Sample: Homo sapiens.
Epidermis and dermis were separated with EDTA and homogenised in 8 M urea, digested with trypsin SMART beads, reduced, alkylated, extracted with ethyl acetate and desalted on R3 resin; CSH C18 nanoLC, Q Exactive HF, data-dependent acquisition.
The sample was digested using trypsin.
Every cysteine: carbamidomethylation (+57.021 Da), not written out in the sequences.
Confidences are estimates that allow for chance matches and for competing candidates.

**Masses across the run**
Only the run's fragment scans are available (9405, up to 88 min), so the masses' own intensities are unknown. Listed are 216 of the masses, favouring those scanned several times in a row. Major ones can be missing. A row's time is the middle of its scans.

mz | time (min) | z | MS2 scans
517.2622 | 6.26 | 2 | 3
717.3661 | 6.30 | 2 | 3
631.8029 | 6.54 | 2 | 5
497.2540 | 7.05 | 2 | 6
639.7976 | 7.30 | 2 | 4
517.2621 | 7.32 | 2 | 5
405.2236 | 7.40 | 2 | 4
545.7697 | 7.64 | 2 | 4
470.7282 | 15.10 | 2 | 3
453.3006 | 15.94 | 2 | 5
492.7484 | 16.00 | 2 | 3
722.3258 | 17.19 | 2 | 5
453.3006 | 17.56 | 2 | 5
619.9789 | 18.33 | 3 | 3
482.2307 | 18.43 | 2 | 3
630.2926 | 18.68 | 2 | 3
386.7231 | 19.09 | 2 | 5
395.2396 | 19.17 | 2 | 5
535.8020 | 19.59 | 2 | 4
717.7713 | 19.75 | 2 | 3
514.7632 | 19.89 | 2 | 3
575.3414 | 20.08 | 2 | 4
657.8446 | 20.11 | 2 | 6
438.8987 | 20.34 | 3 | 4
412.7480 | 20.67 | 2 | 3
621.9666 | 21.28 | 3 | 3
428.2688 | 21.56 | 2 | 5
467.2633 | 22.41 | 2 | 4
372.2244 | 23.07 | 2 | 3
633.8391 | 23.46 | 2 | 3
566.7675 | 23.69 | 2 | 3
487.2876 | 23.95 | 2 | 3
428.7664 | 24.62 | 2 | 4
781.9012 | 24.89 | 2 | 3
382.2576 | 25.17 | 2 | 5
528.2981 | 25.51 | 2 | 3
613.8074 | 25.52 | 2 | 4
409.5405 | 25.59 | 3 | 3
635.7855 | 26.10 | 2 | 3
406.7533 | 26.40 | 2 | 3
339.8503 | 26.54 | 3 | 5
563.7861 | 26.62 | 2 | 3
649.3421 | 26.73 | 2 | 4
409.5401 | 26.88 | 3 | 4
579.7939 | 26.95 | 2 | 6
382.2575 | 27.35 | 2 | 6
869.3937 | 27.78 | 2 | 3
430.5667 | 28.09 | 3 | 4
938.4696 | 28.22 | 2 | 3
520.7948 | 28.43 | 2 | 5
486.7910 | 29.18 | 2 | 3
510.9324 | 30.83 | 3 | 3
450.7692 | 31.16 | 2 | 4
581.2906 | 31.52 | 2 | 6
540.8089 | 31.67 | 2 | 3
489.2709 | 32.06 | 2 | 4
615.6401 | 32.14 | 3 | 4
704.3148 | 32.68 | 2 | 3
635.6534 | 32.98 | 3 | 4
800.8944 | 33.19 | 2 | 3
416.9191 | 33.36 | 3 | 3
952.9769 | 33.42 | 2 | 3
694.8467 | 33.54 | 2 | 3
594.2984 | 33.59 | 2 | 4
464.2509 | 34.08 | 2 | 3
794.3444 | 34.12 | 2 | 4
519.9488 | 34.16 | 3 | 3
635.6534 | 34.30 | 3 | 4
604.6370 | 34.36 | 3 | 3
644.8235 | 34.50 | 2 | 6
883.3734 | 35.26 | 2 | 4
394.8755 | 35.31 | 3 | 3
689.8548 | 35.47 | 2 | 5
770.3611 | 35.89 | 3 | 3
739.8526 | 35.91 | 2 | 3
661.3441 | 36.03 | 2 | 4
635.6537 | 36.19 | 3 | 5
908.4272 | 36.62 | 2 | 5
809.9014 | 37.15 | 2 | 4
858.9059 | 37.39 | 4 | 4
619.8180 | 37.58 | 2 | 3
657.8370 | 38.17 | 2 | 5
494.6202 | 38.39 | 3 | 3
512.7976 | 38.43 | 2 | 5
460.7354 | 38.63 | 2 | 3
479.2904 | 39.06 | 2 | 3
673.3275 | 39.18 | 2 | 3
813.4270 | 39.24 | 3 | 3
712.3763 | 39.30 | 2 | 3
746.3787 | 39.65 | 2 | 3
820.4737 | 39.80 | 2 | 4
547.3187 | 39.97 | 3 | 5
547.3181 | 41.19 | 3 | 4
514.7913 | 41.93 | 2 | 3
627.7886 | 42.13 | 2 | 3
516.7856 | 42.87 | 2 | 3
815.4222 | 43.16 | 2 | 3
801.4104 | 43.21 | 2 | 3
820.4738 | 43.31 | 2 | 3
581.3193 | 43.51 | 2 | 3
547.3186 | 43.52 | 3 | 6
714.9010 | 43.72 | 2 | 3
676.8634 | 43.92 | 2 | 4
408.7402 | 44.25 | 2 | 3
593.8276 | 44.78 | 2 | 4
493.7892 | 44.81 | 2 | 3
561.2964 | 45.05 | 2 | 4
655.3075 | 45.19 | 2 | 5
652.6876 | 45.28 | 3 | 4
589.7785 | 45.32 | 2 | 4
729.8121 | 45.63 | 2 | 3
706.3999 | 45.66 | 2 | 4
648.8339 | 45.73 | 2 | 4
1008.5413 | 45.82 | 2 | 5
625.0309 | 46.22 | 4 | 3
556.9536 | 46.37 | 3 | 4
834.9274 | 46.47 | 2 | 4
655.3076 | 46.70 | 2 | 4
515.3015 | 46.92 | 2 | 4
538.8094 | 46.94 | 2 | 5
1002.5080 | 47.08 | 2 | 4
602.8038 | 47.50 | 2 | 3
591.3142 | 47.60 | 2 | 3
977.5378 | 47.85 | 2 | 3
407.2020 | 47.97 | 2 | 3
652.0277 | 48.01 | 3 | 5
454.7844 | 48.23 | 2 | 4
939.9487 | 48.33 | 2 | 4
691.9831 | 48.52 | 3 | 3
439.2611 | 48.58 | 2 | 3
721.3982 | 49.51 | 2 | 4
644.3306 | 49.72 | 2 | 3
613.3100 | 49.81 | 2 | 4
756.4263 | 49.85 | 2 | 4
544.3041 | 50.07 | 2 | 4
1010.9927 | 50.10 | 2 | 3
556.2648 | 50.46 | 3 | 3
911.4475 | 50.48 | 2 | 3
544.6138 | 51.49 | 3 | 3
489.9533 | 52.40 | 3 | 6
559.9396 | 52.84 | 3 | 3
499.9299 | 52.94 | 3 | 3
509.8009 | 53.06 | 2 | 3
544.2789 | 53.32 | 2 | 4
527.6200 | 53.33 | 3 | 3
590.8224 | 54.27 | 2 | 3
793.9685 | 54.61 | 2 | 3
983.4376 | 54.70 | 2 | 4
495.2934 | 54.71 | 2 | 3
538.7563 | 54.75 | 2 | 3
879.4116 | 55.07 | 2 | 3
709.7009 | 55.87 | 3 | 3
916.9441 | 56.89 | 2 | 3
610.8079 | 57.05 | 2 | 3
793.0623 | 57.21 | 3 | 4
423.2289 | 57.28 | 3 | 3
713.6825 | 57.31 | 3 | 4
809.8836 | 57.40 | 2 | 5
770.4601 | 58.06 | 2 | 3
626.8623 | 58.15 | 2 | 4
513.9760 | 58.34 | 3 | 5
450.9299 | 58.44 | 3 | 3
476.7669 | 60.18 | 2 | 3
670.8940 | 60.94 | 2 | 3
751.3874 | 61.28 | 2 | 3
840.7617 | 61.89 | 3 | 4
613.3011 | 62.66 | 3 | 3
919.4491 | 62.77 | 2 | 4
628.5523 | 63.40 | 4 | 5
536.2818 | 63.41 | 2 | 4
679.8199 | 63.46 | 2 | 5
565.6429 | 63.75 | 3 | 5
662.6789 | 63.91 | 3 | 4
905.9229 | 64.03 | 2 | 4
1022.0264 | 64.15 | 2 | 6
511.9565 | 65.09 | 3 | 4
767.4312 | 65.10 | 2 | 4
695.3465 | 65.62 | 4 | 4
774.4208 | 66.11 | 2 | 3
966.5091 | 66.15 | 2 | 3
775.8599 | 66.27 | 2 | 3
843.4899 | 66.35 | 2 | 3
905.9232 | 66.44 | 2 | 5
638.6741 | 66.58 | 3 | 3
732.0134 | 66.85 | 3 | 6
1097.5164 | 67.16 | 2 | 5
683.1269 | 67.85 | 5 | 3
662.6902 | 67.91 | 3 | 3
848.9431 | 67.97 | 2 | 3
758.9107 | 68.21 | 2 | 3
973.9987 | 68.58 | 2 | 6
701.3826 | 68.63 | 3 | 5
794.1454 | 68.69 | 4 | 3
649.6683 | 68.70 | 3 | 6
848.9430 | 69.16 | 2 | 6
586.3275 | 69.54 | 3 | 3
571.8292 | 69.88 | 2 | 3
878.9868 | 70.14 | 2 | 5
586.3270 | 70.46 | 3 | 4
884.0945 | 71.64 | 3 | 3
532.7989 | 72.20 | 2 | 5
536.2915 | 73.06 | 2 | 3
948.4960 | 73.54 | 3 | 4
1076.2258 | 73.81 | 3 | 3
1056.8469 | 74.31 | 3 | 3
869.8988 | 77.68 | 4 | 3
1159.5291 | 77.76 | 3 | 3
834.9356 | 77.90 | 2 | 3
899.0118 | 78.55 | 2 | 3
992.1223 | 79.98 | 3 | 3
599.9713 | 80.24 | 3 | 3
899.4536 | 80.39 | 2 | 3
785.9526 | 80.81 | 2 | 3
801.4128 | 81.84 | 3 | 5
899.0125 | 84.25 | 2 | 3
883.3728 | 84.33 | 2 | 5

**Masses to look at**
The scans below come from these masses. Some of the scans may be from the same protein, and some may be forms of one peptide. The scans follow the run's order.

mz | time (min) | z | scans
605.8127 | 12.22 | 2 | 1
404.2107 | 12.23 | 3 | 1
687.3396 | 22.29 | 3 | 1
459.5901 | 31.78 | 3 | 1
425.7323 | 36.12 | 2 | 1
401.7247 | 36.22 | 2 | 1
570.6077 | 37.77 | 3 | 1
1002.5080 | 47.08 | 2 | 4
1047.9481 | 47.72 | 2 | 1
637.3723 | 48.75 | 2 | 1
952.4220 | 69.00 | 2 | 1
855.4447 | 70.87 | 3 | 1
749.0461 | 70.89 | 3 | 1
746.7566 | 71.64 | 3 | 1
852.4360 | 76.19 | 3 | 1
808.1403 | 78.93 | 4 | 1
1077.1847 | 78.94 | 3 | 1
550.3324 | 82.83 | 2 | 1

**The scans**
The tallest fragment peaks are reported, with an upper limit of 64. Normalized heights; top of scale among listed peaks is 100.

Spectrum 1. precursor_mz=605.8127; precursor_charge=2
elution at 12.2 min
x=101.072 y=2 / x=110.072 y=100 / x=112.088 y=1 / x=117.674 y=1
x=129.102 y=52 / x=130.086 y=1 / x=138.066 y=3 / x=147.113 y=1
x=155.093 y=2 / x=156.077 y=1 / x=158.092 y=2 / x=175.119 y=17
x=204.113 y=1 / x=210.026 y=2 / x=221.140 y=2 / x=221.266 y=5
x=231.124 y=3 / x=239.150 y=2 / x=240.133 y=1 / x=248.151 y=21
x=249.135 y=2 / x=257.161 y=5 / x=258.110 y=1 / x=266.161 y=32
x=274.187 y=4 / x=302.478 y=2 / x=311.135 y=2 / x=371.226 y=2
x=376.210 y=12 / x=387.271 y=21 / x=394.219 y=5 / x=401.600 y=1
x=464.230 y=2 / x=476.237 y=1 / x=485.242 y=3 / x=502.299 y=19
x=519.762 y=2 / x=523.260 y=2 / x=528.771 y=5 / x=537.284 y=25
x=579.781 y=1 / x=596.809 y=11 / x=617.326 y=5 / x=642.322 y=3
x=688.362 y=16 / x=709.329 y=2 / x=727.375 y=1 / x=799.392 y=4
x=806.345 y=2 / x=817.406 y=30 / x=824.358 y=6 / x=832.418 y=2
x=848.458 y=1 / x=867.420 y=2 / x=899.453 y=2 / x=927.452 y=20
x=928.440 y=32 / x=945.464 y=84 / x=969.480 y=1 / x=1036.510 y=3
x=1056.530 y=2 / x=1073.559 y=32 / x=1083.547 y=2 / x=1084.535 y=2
Ions assigned: imm. H at 110.072, y8 at 945.464, b2 at 266.161, y8-NH3 at 928.440, y9 at 1073.559, y7 at 817.406, y9++ at 537.284, y3 at 387.271, b2-H2O at 248.151, y8-H2O at 927.452, y4 at 502.299, y1 at 175.119, y6 at 688.362, b3-H2O at 376.210, precursor-H2O++ at 596.809, b7 at 824.358, b3 at 394.219, y2-NH3 at 257.161, y5 at 617.326, y9-NH3++ at 528.771, y7-H2O at 799.392, y2 at 274.187, b9 at 1036.510, b6 at 709.329, b7-H2O at 806.345, y1-NH3 at 158.092, b2-NH3 at 249.135, b4 at 523.260, y9-NH3 at 1056.530, imm. Q at 101.072, y8-H2O++ at 464.230, internal-QE at 258.110, imm. R-NH3 at 112.088
Proposed peptide: HKQEADDIVR
Probability correct: 0.99
From: Laminin subunit gamma-1 (LAMC1, P11047)

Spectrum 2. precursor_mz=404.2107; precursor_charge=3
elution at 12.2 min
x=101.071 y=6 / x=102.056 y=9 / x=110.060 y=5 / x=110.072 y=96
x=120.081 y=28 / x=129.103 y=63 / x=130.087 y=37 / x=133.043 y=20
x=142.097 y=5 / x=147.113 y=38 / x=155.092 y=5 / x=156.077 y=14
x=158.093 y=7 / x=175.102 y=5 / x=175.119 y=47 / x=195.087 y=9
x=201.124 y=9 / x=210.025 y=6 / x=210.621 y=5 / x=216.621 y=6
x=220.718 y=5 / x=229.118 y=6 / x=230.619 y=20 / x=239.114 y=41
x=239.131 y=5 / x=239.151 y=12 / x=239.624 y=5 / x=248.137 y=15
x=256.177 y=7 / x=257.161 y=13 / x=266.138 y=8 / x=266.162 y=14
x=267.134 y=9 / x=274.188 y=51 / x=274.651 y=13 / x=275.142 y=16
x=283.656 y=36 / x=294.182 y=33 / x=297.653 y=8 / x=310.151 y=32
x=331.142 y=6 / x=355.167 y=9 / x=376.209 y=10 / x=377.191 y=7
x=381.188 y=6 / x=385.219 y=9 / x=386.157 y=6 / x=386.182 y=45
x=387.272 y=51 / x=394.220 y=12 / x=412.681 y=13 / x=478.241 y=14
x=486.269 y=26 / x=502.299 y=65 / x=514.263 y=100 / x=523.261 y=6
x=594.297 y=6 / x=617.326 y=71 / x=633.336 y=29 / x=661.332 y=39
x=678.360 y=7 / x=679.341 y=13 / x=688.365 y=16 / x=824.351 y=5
The same neutral mass as scan 1, in a different charge state and at about the same time. Shared peaks include that scan's b4, b7, y1, y2, y3, y4, y5 and y6.
Ions assigned: imm. H at 110.072, y5 at 617.326, y4 at 502.299, y3 at 387.272, y2 at 274.188, y1 at 175.119, y6 at 688.365, b2 at 266.162, y2-NH3 at 257.161, b7++ at 412.681, b3 at 394.220, b3-H2O at 376.209, imm. E at 102.056, b6++ at 355.167, b5++ at 297.653, y1-NH3 at 158.093, y2-H2O at 256.177, b3-NH3 at 377.191, b5 at 594.297, imm. Q at 101.071, b4 at 523.261, b7 at 824.351
Proposed peptide: HKQEADDIVR
Probability correct: 0.99
From: Laminin subunit gamma-1 (LAMC1, P11047)

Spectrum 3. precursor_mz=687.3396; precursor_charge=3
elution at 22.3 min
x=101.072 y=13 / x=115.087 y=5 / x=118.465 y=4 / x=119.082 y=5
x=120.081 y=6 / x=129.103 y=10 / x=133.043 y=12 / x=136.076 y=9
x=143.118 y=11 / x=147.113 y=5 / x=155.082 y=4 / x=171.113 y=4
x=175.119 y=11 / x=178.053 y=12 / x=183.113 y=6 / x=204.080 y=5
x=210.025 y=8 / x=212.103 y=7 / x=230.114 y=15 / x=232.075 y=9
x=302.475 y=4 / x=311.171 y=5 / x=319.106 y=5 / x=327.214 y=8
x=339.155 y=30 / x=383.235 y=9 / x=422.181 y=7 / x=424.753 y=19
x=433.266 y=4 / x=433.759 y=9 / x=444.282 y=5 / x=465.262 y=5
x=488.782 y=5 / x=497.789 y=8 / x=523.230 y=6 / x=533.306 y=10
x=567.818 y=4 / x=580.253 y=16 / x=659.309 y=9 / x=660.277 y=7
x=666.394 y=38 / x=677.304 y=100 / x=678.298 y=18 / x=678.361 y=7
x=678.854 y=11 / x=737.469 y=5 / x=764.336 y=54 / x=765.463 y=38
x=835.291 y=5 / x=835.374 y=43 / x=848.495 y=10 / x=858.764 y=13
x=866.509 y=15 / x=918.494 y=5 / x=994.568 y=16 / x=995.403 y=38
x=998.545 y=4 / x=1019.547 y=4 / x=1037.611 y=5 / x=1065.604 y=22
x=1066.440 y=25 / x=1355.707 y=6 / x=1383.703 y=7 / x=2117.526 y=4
Ions assigned: y6 at 677.304, y7 at 764.336, y8 at 835.374, b7 at 765.463, y9 at 995.403, b6 at 666.394, y6++ at 339.155, y10 at 1066.440, b10 at 1065.604, b8-H2O++ at 424.753, b9 at 994.568, y5 at 580.253, internal-TQ at 230.114, b8 at 866.509, imm. Q at 101.072, imm. C(cam) at 133.043, y1 at 175.119, a2 at 143.118, b8-H2O at 848.495, b10++ at 533.306, b7++ at 383.235, b8++ at 433.759, internal-AC at 232.075, b3 at 327.214, b9++ at 497.789, y6-NH3 at 660.277, y3 at 422.181, internal-TQ-H2O at 212.103, b13 at 1383.703, y4 at 523.230, a13 at 1355.707, internal-AC-CO at 204.080, a10 at 1037.611, b9-H2O++ at 488.782, internal-CAS at 319.106, a7 at 737.469, b2 at 171.113, internal-PG at 155.082
Proposed peptide: AVRPIEVTQACASPGTSCR
Probability correct: 0.99
From: Kallikrein-14 (KLK14, Q9P0G3)

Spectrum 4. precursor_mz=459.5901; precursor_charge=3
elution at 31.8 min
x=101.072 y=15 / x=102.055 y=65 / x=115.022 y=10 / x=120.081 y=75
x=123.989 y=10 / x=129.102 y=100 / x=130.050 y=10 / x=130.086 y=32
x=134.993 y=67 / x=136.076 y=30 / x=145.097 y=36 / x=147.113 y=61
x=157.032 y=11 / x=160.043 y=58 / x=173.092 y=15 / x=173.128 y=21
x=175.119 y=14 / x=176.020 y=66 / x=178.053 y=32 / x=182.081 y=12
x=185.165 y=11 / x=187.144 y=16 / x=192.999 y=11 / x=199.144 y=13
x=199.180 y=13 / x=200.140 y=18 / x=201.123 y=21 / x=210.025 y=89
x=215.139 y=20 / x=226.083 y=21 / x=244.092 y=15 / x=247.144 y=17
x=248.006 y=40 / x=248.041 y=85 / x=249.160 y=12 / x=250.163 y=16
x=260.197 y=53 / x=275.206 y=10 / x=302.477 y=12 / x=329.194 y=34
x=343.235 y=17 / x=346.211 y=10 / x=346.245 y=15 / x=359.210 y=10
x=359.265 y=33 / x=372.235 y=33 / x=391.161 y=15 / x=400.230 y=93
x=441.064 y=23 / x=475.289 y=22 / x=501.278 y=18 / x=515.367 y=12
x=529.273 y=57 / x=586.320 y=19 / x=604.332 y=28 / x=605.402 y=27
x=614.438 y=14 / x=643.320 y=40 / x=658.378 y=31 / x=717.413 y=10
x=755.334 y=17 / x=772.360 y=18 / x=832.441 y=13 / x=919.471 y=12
Ions assigned: y1-H2O at 129.102, b4 at 400.230, imm. F at 120.081, imm. E at 102.055, y1 at 147.113, b5 at 529.273, y2 at 260.197, b6 at 643.320, b3 at 329.194, y3 at 359.265, a4 at 372.235, y1-NH3 at 130.086, y5 at 605.402, a5 at 501.278, b7 at 772.360, b7-NH3 at 755.334, internal-NEF at 391.161, y6-NH3 at 717.413, y6-NH3++ at 359.210, internal-FVV at 346.211
Proposed peptide: RTAAENEFVVLK
Probability correct: 0.99
From: Keratin, type II cytoskeletal 7 (KRT7, P08729) (or a close relative)

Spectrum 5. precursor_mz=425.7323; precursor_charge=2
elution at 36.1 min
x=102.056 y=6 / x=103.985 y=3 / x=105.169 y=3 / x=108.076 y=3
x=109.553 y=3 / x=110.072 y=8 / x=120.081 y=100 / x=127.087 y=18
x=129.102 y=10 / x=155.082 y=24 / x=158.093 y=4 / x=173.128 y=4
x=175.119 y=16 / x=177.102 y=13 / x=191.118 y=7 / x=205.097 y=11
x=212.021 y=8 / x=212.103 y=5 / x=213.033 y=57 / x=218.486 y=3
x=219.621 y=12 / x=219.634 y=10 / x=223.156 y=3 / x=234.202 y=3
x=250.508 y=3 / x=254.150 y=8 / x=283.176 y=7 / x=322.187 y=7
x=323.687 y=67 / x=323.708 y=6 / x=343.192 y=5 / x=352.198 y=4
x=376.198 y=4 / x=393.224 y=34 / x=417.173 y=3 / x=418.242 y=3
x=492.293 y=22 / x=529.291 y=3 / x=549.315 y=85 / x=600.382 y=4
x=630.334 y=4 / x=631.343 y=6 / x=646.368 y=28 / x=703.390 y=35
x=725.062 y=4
Ions assigned: imm. F at 120.081, y5 at 549.315, y6++ at 323.687, y7 at 703.390, y3 at 393.224, y6 at 646.368, internal-GP at 155.082, y4 at 492.293, internal-GP-CO at 127.087, y1 at 175.119, a2 at 177.102, b2 at 205.097, internal-PGV at 254.150, y2 at 322.187, internal-GPG at 212.103, y3-NH3 at 376.198, y1-NH3 at 158.093, y7++ at 352.198
Proposed peptide: FGPGVAFR
Probability correct: 0.99
From: Keratin, type I cytoskeletal 19 (KRT19, P08727) (or a close relative)

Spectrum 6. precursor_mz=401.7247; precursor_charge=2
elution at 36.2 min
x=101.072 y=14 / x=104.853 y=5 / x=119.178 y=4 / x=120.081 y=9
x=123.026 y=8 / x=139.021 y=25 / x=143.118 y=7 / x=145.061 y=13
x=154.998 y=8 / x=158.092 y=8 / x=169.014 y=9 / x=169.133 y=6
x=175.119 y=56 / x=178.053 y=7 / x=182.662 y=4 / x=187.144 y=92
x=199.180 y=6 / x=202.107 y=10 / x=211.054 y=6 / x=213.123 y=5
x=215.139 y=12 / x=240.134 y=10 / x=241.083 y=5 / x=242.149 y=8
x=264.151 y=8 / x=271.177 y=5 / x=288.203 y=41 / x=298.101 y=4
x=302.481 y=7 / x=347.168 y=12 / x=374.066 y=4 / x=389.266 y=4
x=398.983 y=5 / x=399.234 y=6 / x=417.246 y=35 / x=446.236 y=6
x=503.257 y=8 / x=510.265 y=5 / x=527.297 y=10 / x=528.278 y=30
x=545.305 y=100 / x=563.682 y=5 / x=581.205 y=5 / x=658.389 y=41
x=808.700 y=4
Ions assigned: y5 at 545.305, y1 at 175.119, y6 at 658.389, y2 at 288.203, y5-NH3 at 528.278, b2 at 145.061, b3-H2O at 240.134, y5-H2O at 527.297, y1-NH3 at 158.092, internal-AGI at 242.149, y5-H2O++ at 264.151, y4-NH3 at 399.234, y2-NH3 at 271.177
Proposed peptide: GSLEAGIR
Probability correct: 0.90
Not ruled out: SLGQELR (0.10)
Different peptides fit this precursor.
From: Mitochondrial intermediate peptidase (MIPEP, Q99797)

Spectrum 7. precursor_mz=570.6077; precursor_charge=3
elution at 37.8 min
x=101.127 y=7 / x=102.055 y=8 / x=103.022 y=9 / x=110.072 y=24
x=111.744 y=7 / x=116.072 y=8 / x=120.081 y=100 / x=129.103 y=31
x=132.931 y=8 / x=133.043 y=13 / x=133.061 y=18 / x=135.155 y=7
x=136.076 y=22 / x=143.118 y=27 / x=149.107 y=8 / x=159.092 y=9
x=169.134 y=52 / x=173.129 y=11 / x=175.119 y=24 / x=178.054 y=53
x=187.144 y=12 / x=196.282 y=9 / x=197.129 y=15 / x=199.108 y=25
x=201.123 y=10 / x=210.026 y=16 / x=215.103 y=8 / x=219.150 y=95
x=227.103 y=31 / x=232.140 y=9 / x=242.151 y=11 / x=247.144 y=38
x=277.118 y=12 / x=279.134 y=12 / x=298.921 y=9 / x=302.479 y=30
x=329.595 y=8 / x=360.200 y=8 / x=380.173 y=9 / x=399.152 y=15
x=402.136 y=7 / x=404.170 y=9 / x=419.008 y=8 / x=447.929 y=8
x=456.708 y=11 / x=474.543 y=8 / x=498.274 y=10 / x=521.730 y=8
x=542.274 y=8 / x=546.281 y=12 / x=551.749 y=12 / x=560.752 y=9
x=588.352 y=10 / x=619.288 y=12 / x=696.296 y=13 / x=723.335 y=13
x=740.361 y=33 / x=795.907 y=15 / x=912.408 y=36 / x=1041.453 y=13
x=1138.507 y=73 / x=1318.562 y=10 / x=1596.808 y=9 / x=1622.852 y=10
Ions assigned: imm. F at 120.081, a2 at 219.150, y10 at 1138.507, internal-PV-CO at 169.134, b2 at 247.144, y8 at 912.408, y6 at 740.361, internal-EP at 227.103, internal-EP-CO at 199.108, y1 at 175.119, imm. H at 110.072, internal-PEGD at 399.152, internal-PV at 197.129, y6-NH3 at 723.335, y9 at 1041.453, internal-FE at 277.118, y11++ at 619.288, y4 at 546.281, y8++ at 456.708, imm. W at 159.092, y2 at 232.140, y10-H2O++ at 560.752, y3 at 360.200, imm. E at 102.055
Proposed peptide: VFEPVPEGDGHWQGR
Probability correct: 0.99
From: Meteorin-like protein (METRNL, Q641Q3)

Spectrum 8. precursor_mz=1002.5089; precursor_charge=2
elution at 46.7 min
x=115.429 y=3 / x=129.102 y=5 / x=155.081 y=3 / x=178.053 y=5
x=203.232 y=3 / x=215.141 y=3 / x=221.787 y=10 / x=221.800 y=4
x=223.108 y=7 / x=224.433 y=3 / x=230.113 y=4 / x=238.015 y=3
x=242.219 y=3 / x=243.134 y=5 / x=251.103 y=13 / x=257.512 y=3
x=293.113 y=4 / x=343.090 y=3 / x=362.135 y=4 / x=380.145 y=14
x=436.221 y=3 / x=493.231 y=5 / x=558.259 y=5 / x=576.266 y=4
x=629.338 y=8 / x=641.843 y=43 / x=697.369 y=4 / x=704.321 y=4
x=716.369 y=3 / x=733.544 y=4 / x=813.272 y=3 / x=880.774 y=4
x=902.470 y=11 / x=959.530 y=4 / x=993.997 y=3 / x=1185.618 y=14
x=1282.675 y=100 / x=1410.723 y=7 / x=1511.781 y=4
Ions assigned: y11 at 1282.675, y11++ at 641.843, y1-H2O at 129.102, internal-LE at 243.134, y13 at 1511.781, b3-NH3 at 362.135, y12-NH3++ at 697.369, precursor-NH3++ at 993.997
Proposed peptide: SQYNTKLFNGDLETFVK
Probability correct: 0.60
Not ruled out: another sequence or form (0.40)
From: SLIT-ROBO Rho GTPase-activating protein 1 (SRGAP1, Q7Z6B7), if the peptide is right

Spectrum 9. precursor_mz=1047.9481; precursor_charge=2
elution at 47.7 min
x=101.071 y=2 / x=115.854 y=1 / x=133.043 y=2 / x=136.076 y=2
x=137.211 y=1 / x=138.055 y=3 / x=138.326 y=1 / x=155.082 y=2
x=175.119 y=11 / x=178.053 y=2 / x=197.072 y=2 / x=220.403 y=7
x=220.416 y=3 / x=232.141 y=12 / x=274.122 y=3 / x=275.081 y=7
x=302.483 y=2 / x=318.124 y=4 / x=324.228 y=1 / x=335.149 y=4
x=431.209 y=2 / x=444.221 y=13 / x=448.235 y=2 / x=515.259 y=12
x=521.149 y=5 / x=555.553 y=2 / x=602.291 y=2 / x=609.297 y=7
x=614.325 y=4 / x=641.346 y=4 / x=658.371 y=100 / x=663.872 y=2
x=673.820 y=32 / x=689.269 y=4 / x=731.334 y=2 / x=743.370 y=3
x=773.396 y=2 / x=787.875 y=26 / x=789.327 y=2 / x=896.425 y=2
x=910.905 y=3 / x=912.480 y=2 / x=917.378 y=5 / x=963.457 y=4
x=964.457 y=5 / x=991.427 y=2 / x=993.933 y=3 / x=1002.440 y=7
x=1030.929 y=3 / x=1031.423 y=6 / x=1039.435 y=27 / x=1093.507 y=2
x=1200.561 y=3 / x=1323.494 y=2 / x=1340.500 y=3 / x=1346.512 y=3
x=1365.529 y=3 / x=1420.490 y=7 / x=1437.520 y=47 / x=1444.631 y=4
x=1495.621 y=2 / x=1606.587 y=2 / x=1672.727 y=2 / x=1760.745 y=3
Ions assigned: no ion series assigned
Proposed peptide: no confident match

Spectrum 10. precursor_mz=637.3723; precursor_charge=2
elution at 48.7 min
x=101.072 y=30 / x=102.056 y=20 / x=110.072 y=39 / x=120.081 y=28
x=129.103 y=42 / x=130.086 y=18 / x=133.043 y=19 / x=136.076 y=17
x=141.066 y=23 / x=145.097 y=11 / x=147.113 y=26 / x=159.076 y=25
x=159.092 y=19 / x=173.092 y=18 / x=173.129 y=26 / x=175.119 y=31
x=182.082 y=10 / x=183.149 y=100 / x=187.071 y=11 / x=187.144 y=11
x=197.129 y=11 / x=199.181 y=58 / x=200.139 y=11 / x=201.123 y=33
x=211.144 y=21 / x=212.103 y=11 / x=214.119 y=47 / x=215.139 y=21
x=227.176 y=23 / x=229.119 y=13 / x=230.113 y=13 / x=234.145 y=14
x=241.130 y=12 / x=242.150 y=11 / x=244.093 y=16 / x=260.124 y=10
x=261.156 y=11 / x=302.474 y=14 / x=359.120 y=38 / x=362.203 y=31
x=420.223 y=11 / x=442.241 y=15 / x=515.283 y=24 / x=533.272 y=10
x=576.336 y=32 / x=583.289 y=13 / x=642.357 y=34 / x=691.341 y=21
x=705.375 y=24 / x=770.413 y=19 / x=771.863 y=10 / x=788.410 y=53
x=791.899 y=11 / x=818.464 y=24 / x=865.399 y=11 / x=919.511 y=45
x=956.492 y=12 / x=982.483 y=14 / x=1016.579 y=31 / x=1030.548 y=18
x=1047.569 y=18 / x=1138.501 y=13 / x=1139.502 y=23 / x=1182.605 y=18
Ions assigned: a2 at 199.181, y8 at 919.511, y1-H2O at 129.103, y5 at 576.336, y3 at 362.203, imm. Q at 101.072, y1 at 147.113, y9-H2O++ at 515.283, y7 at 818.464, y6 at 705.375, b2 at 227.176, imm. E at 102.056, y9-NH3 at 1030.548, y9 at 1047.569, y1-NH3 at 130.086, y2 at 261.156
Proposed peptide: LLQTLETITNK
Probability correct: 0.99
From: Sushi, von Willebrand factor type A, EGF and pentraxin domain-containing protein 1 (SVEP1, Q4LDE5)

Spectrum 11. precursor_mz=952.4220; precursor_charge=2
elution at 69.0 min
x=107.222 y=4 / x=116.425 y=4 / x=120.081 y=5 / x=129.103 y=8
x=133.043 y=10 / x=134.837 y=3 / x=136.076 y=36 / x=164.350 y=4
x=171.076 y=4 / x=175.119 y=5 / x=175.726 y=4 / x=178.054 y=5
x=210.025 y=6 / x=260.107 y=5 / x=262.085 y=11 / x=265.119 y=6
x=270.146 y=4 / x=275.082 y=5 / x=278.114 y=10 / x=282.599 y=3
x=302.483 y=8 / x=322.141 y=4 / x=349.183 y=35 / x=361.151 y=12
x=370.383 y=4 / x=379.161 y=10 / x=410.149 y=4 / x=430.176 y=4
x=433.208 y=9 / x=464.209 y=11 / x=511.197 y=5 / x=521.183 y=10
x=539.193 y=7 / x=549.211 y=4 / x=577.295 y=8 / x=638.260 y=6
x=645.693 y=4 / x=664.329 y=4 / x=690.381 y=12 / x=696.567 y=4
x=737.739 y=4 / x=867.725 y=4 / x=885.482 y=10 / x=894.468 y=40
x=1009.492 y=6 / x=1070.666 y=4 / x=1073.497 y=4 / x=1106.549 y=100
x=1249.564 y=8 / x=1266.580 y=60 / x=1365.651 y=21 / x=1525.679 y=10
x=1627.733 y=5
Ions assigned: y10 at 1106.549, y11 at 1266.580, y8 at 894.468, imm. Y at 136.076, y3 at 349.183, y12 at 1365.651, y6 at 690.381, b4-H2O at 361.151, y4 at 464.209, internal-TC at 262.085, y13 at 1525.679, b4 at 379.161, b3 at 278.114, imm. C(cam) at 133.043, b5-H2O at 521.183, internal-DGFL at 433.208, y5 at 577.295, y11-NH3 at 1249.564, b5 at 539.193, y9 at 1009.492, internal-YT at 265.119, b6 at 638.260, imm. F at 120.081, y1 at 175.119, b3-H2O at 260.107, a5 at 511.197, internal-GYT at 322.141
Proposed peptide: GGYTCVCPDGFLLDSSR
Probability correct: 0.99
From: Latent-transforming growth factor beta-binding protein 4 (LTBP4, Q8N2S1)

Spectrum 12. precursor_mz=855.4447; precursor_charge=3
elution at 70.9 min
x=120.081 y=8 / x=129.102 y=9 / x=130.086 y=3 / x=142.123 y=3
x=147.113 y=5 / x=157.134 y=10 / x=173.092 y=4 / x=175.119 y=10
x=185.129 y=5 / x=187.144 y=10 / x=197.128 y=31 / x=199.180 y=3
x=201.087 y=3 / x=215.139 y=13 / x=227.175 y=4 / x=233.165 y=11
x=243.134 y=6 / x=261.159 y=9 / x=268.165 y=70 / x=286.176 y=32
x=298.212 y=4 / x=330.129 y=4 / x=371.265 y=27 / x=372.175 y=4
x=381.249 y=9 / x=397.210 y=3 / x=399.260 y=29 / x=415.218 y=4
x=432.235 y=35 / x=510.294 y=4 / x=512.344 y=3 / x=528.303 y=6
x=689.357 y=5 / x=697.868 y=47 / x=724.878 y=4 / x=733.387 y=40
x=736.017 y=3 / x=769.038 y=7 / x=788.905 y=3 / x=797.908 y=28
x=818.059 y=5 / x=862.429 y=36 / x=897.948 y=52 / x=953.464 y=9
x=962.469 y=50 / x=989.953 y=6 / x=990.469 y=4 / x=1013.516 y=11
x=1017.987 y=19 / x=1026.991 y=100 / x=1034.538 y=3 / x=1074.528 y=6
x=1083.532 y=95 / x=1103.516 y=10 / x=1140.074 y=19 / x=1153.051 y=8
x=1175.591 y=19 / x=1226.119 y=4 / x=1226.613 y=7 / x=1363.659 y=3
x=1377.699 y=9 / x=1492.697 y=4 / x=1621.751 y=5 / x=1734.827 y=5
Ions assigned: y18++ at 1026.991, y19++ at 1083.532, b3-H2O at 268.165, y16++ at 897.948, y17++ at 962.469, y12++ at 697.868, y13++ at 733.387, y15++ at 862.429, y3 at 432.235, b3 at 286.176, b2-H2O at 197.128, b4 at 399.260, y14++ at 797.908, a4 at 371.265, y21++ at 1175.591, y20++ at 1140.074, y18-H2O++ at 1017.987, b2 at 215.139, y8 at 1013.516, a2 at 187.144, y1 at 175.119, internal-AI-CO at 157.134, b4-H2O at 381.249, y17-H2O++ at 953.464, b14-H2O at 1377.699, y22++ iso1 at 1226.613, internal-IE at 243.134, y19-H2O++ at 1074.528, y12-NH3++ at 689.357, internal-AI at 185.129, internal-IEE at 372.175, internal-EEA at 330.129, internal-TA at 173.092, y22++ at 1226.119, y13-NH3++ at 724.878, internal-AII at 298.212, internal-II at 227.175, internal-EA at 201.087, internal-II-CO at 199.180, y14-H2O++ at 788.905, b5 at 512.344
Proposed peptide: LTAIIEEAEEAPGARPQLQDAWR
Probability correct: 0.99
From: Epiplakin (EPPK1, P58107)

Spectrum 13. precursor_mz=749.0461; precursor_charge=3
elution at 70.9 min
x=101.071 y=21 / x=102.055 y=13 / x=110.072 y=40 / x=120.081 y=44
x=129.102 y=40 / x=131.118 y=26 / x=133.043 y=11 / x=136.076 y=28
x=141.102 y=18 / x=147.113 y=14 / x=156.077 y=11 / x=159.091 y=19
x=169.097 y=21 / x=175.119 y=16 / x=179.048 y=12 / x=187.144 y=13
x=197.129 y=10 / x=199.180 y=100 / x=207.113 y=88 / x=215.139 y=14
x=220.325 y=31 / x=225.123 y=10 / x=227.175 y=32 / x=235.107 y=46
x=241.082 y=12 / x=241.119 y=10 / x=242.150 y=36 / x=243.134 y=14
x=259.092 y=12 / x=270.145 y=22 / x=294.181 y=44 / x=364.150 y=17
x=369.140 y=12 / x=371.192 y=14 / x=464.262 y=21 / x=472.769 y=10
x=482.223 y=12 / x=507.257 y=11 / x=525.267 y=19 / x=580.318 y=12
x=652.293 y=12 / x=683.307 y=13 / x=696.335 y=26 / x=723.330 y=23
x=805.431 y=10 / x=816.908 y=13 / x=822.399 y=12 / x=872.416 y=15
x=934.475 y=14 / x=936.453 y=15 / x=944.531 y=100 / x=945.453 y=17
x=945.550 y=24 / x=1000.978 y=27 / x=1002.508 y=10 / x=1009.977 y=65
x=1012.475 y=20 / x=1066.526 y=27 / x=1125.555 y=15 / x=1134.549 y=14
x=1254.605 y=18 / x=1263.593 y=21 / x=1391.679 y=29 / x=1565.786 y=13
Ions assigned: a2 at 199.180, y16++ at 1009.977, imm. F at 120.081, y2 at 294.181, y1-H2O at 129.102, imm. H at 110.072, b2 at 227.175, y16-H2O++ at 1000.978, y17++ at 1066.526, y11++ at 696.335, imm. Q at 101.071, y8 at 1012.475, y10 at 1254.605, y15++ at 945.453, y15-H2O++ at 936.453, y14-NH3++ at 872.416, y9 at 1125.555, y1 at 147.113, internal-EQL at 371.192, y5 at 683.307, imm. E at 102.055, y13++ at 816.908
Proposed peptide: LLEEQLQHEISNKMEEFK
Probability correct: 0.99
From: Kinectin (KTN1, Q86UP2)

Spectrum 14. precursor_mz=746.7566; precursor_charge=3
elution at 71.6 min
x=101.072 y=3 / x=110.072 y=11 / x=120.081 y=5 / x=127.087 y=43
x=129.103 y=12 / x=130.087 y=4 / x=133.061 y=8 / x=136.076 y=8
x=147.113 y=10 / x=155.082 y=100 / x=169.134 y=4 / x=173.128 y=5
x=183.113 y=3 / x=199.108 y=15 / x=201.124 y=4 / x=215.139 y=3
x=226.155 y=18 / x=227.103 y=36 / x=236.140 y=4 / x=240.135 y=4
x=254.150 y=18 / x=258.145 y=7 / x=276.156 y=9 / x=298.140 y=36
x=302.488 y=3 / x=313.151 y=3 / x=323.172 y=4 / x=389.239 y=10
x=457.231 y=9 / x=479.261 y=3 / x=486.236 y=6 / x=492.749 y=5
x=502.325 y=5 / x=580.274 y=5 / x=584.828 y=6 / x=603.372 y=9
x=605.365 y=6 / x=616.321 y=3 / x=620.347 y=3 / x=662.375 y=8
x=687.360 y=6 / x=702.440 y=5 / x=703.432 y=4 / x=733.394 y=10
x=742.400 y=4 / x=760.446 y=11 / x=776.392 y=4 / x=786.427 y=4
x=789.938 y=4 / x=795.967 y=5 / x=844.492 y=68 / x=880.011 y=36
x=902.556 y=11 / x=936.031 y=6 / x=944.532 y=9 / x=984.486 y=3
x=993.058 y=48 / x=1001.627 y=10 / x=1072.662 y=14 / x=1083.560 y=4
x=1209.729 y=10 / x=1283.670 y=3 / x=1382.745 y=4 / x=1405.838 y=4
Ions assigned: b2 at 155.082, y17++ at 844.492, y20++ at 993.058, a2 at 127.087, internal-PEA at 298.140, internal-PE at 227.103, y18++ at 880.011, a3 at 226.155, b3 at 254.150, internal-PE-CO at 199.108, y10 at 1072.662, y1-H2O at 129.103, y8 at 902.556, imm. H at 110.072, y15++ at 760.446, y1 at 147.113, y3 at 389.239, y11 at 1209.729, y9 at 1001.627, y2 at 276.156, y5 at 603.372, y19++ at 944.532, y20+++ at 662.375, y2-H2O at 258.145, y11++ at 605.365, y6 at 702.440, y16++ at 795.967, internal-VT-CO at 173.128, y4 at 502.325, y1-NH3 at 130.087, y13 at 1405.838, internal-VT at 201.124, internal-APA at 240.135, b3-H2O at 236.140, b9 at 776.392, internal-VT-H2O at 183.113, internal-TL at 215.139, internal-PAGGPV at 479.261
Proposed peptide: GPVPEAPAGGPVHAVTVVTLLEK
Probability correct: 0.99
From: Caveolae-associated protein 3 (CAVIN3, Q969G5)

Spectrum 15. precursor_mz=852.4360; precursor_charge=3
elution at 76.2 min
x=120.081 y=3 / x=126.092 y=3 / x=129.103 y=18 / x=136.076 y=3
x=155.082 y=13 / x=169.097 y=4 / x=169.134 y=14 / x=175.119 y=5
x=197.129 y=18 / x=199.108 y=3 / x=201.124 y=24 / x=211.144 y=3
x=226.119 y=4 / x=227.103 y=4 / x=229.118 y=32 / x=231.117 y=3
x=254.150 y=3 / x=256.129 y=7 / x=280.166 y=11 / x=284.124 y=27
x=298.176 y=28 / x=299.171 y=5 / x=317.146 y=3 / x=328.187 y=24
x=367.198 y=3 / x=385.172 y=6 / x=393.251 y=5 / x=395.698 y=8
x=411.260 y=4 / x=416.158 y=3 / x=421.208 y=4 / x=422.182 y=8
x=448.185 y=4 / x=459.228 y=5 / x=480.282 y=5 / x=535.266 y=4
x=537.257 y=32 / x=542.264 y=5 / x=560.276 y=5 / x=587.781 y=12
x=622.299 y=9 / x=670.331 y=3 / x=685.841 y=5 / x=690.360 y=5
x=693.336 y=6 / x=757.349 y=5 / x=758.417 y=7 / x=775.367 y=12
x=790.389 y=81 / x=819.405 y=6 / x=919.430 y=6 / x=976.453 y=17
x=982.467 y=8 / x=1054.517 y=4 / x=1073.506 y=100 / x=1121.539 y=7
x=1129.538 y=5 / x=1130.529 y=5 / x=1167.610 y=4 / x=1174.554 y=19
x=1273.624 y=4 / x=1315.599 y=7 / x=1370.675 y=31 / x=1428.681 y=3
Ions assigned: b2 at 229.118, a2 at 201.124, b3 at 328.187, y5 at 622.299, y3 at 422.182, y6 at 693.336, b4 at 459.228, y1 at 175.119, b5 at 560.276, b5-H2O at 542.264, y4 at 535.266, imm. F at 120.081
Proposed peptide: DIVMTQAVFSNPVTLGTSASISCR as its M+1 isotope
Probability correct: 0.90

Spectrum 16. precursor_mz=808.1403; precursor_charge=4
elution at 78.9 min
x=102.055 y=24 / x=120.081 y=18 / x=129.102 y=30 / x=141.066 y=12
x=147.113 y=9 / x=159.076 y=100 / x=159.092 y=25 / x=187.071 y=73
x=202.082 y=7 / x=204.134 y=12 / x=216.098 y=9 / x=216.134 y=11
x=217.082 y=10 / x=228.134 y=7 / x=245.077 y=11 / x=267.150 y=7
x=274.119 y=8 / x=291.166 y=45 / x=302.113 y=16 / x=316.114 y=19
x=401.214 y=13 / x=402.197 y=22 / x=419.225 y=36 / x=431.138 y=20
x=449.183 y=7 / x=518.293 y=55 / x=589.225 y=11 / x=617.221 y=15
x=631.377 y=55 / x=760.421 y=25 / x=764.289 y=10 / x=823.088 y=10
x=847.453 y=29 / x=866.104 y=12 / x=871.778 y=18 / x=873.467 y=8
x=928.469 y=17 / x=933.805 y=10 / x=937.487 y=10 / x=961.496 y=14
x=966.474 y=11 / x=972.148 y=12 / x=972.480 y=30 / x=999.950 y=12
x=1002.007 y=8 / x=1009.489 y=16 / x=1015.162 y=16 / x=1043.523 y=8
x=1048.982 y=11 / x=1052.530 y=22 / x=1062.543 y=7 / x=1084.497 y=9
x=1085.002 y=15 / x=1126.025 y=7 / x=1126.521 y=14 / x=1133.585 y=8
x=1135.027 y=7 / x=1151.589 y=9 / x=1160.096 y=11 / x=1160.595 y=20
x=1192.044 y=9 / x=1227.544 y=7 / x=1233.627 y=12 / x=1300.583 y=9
Ions assigned: a2 at 159.076, b2 at 187.071, y6 at 631.377, y5 at 518.293, y3 at 291.166, y4 at 419.225, y25+++ iso1 at 972.480, y1-H2O at 129.102, y8 at 847.453, y7 at 760.421, imm. W at 159.092, imm. E at 102.055, y4-NH3 at 402.197, y19++ at 1052.530, y21++ iso1 at 1160.595, b4 at 431.138, b3 at 316.114, y23+++ at 871.778, imm. F at 120.081, internal-DW at 302.113, y26+++ at 1015.162, b18++ iso1 at 1085.002, b5 at 617.221, b19-NH3++ at 1126.521, y9 at 961.496, y4-H2O at 401.214, y2 at 204.134, y25+++ at 972.148, y22++ at 1233.627, y21++ at 1160.096, b17++ at 1048.982, internal-ED at 245.077, a5 at 589.225, internal-SK at 216.134, b6 at 764.289, y17++ at 937.487, y24+++ at 933.805, internal-SE at 217.082, b18++ at 1084.497, y1 at 147.113, internal-TN at 216.098, y21-NH3++ at 1151.589, b20++ at 1192.044, internal-DW-CO at 274.119, y19-H2O++ at 1043.523, y11 at 1133.585, y18++ at 1002.007, y10 at 1062.543, internal-NS at 202.082, internal-LN at 228.134, b19-H2O++ at 1126.025, internal-DWF at 449.183, b19++ at 1135.027
Proposed peptide: DAEDWFFSKTEELNREVATNSELVQSGK
Probability correct: 0.99
From: Keratin, type I cytoskeletal 17 (KRT17, Q04695) (or a close relative)

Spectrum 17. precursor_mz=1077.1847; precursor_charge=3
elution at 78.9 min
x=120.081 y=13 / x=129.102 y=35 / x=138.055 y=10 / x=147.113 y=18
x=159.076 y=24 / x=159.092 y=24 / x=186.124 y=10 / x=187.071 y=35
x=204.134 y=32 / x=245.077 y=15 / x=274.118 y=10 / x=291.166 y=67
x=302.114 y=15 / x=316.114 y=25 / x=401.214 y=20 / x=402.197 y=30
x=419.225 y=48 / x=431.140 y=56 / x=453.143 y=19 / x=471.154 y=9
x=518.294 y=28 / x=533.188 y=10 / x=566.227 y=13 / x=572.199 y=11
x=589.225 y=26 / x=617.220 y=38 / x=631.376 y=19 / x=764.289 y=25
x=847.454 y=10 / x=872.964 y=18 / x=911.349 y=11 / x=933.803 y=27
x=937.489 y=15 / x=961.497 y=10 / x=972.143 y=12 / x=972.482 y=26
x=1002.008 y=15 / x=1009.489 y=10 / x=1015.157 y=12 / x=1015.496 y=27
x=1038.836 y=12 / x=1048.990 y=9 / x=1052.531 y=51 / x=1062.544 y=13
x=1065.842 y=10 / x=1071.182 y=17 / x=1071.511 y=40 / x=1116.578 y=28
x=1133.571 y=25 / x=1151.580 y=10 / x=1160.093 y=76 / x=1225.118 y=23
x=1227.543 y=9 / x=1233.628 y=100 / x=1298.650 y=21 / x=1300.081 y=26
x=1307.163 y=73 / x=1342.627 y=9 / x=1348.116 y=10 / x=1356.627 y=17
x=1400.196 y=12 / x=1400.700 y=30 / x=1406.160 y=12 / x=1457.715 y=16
The same neutral mass as scan 16, in a different charge state and at about the same time. The peaks in common include that scan's y11, y17++, y18++, y19++, y21++, y22++, y25+++ and y26+++.
Ions assigned: y22++ at 1233.628, y21++ at 1160.093, y23++ at 1307.163, y3 at 291.166, b4 at 431.140, y19++ at 1052.531, y4 at 419.225, precursor-NH3+++ at 1071.511, b5 at 617.220, b2 at 187.071, y1-H2O at 129.102, y2 at 204.134, y24++ iso1 at 1400.700, y4-NH3 at 402.197, y5 at 518.294, y20++ at 1116.578, y26+++ iso1 at 1015.496, b22++ at 1300.081, a5 at 589.225, y25+++ iso1 at 972.482, b6 at 764.289, b3 at 316.114, y11 at 1133.571, a2 at 159.076, imm. W at 159.092, y22-NH3++ at 1225.118, y23-NH3++ at 1298.650, y4-H2O at 401.214, y6 at 631.376, y16++ at 872.964, y1 at 147.113, b23++ at 1356.627, precursor-H2O+++ at 1071.182, y25++ at 1457.715, internal-DW at 302.114, y18++ at 1002.008, internal-ED at 245.077, y17++ at 937.489, imm. F at 120.081, y10 at 1062.544, y25+++ at 972.143, b24++ at 1406.160, y27+++ at 1038.836, y26+++ at 1015.157, y24++ at 1400.196, b7 at 911.349, b23-NH3++ at 1348.116, y9 at 961.497, y8 at 847.454, y2-H2O at 186.124, internal-DW-CO at 274.118, y21-NH3++ at 1151.580, b10 at 1227.543, b17++ at 1048.990
Proposed peptide: DAEDWFFSKTEELNREVATNSELVQSGK
Probability correct: 0.99
From: Keratin, type I cytoskeletal 17 (KRT17, Q04695) (or a close relative)

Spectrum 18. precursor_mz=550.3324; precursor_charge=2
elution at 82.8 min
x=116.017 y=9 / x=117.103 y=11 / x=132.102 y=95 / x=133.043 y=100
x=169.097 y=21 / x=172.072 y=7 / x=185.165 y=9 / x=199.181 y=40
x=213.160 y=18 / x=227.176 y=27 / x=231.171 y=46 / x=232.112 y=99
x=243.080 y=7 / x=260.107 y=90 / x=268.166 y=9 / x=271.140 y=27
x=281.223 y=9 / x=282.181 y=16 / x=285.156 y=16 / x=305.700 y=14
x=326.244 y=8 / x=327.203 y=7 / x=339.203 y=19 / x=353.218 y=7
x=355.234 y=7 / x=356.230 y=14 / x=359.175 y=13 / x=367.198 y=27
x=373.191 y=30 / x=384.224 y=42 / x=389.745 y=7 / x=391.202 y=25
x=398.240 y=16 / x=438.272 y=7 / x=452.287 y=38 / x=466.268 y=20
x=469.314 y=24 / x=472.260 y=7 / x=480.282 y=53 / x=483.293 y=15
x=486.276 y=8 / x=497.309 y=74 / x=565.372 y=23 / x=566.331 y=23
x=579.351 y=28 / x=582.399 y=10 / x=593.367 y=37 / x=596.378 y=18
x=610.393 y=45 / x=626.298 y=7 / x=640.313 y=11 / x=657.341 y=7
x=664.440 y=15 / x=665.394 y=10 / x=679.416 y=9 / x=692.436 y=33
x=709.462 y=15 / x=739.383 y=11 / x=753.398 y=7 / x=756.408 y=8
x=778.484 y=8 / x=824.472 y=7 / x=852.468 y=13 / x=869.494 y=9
Ions assigned: y1 at 132.102, b5-NH3 at 497.309, b6-NH3 at 610.393, b2-NH3 at 169.097, b6-NH3++ at 305.700
Proposed peptide: GKKLSLPM(ox)PI
Probability correct: 0.50
Not ruled out: another sequence or form (0.50)
From: ER lumen protein-retaining receptor 3 (KDELR3, O43731), if the peptide is right

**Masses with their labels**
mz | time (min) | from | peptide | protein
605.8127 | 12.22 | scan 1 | HKQEADDIVR | LAMC1
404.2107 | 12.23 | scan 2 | HKQEADDIVR | LAMC1
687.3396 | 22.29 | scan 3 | AVRPIEVTQACASPGTSCR | KLK14
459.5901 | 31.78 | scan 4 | RTAAENEFVVLK | KRT7 (or a close relative)
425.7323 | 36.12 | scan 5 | FGPGVAFR | KRT19 (or a close relative)
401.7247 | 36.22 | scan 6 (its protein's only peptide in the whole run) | GSLEAGIR | MIPEP (rests on one peptide)
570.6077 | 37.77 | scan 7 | VFEPVPEGDGHWQGR | METRNL
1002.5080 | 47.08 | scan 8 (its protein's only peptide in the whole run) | SQYNTKLFNGDLETFVK (uncertain) | SRGAP1, if the peptide is right (rests on one peptide)
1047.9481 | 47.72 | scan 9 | not assigned | -
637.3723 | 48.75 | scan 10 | LLQTLETITNK | SVEP1
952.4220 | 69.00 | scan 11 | GGYTCVCPDGFLLDSSR | LTBP4
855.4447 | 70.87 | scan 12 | LTAIIEEAEEAPGARPQLQDAWR | EPPK1
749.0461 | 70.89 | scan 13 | LLEEQLQHEISNKMEEFK | KTN1
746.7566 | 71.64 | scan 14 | GPVPEAPAGGPVHAVTVVTLLEK | CAVIN3
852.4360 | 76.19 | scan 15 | DIVMTQAVFSNPVTLGTSASISCR as its M+1 isotope | -
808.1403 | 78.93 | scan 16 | DAEDWFFSKTEELNREVATNSELVQSGK | KRT17 (or a close relative)
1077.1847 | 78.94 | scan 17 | DAEDWFFSKTEELNREVATNSELVQSGK | KRT17 (or a close relative)
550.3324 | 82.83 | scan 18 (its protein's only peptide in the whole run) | GKKLSLPM(ox)PI (uncertain) | KDELR3, if the peptide is right (rests on one peptide)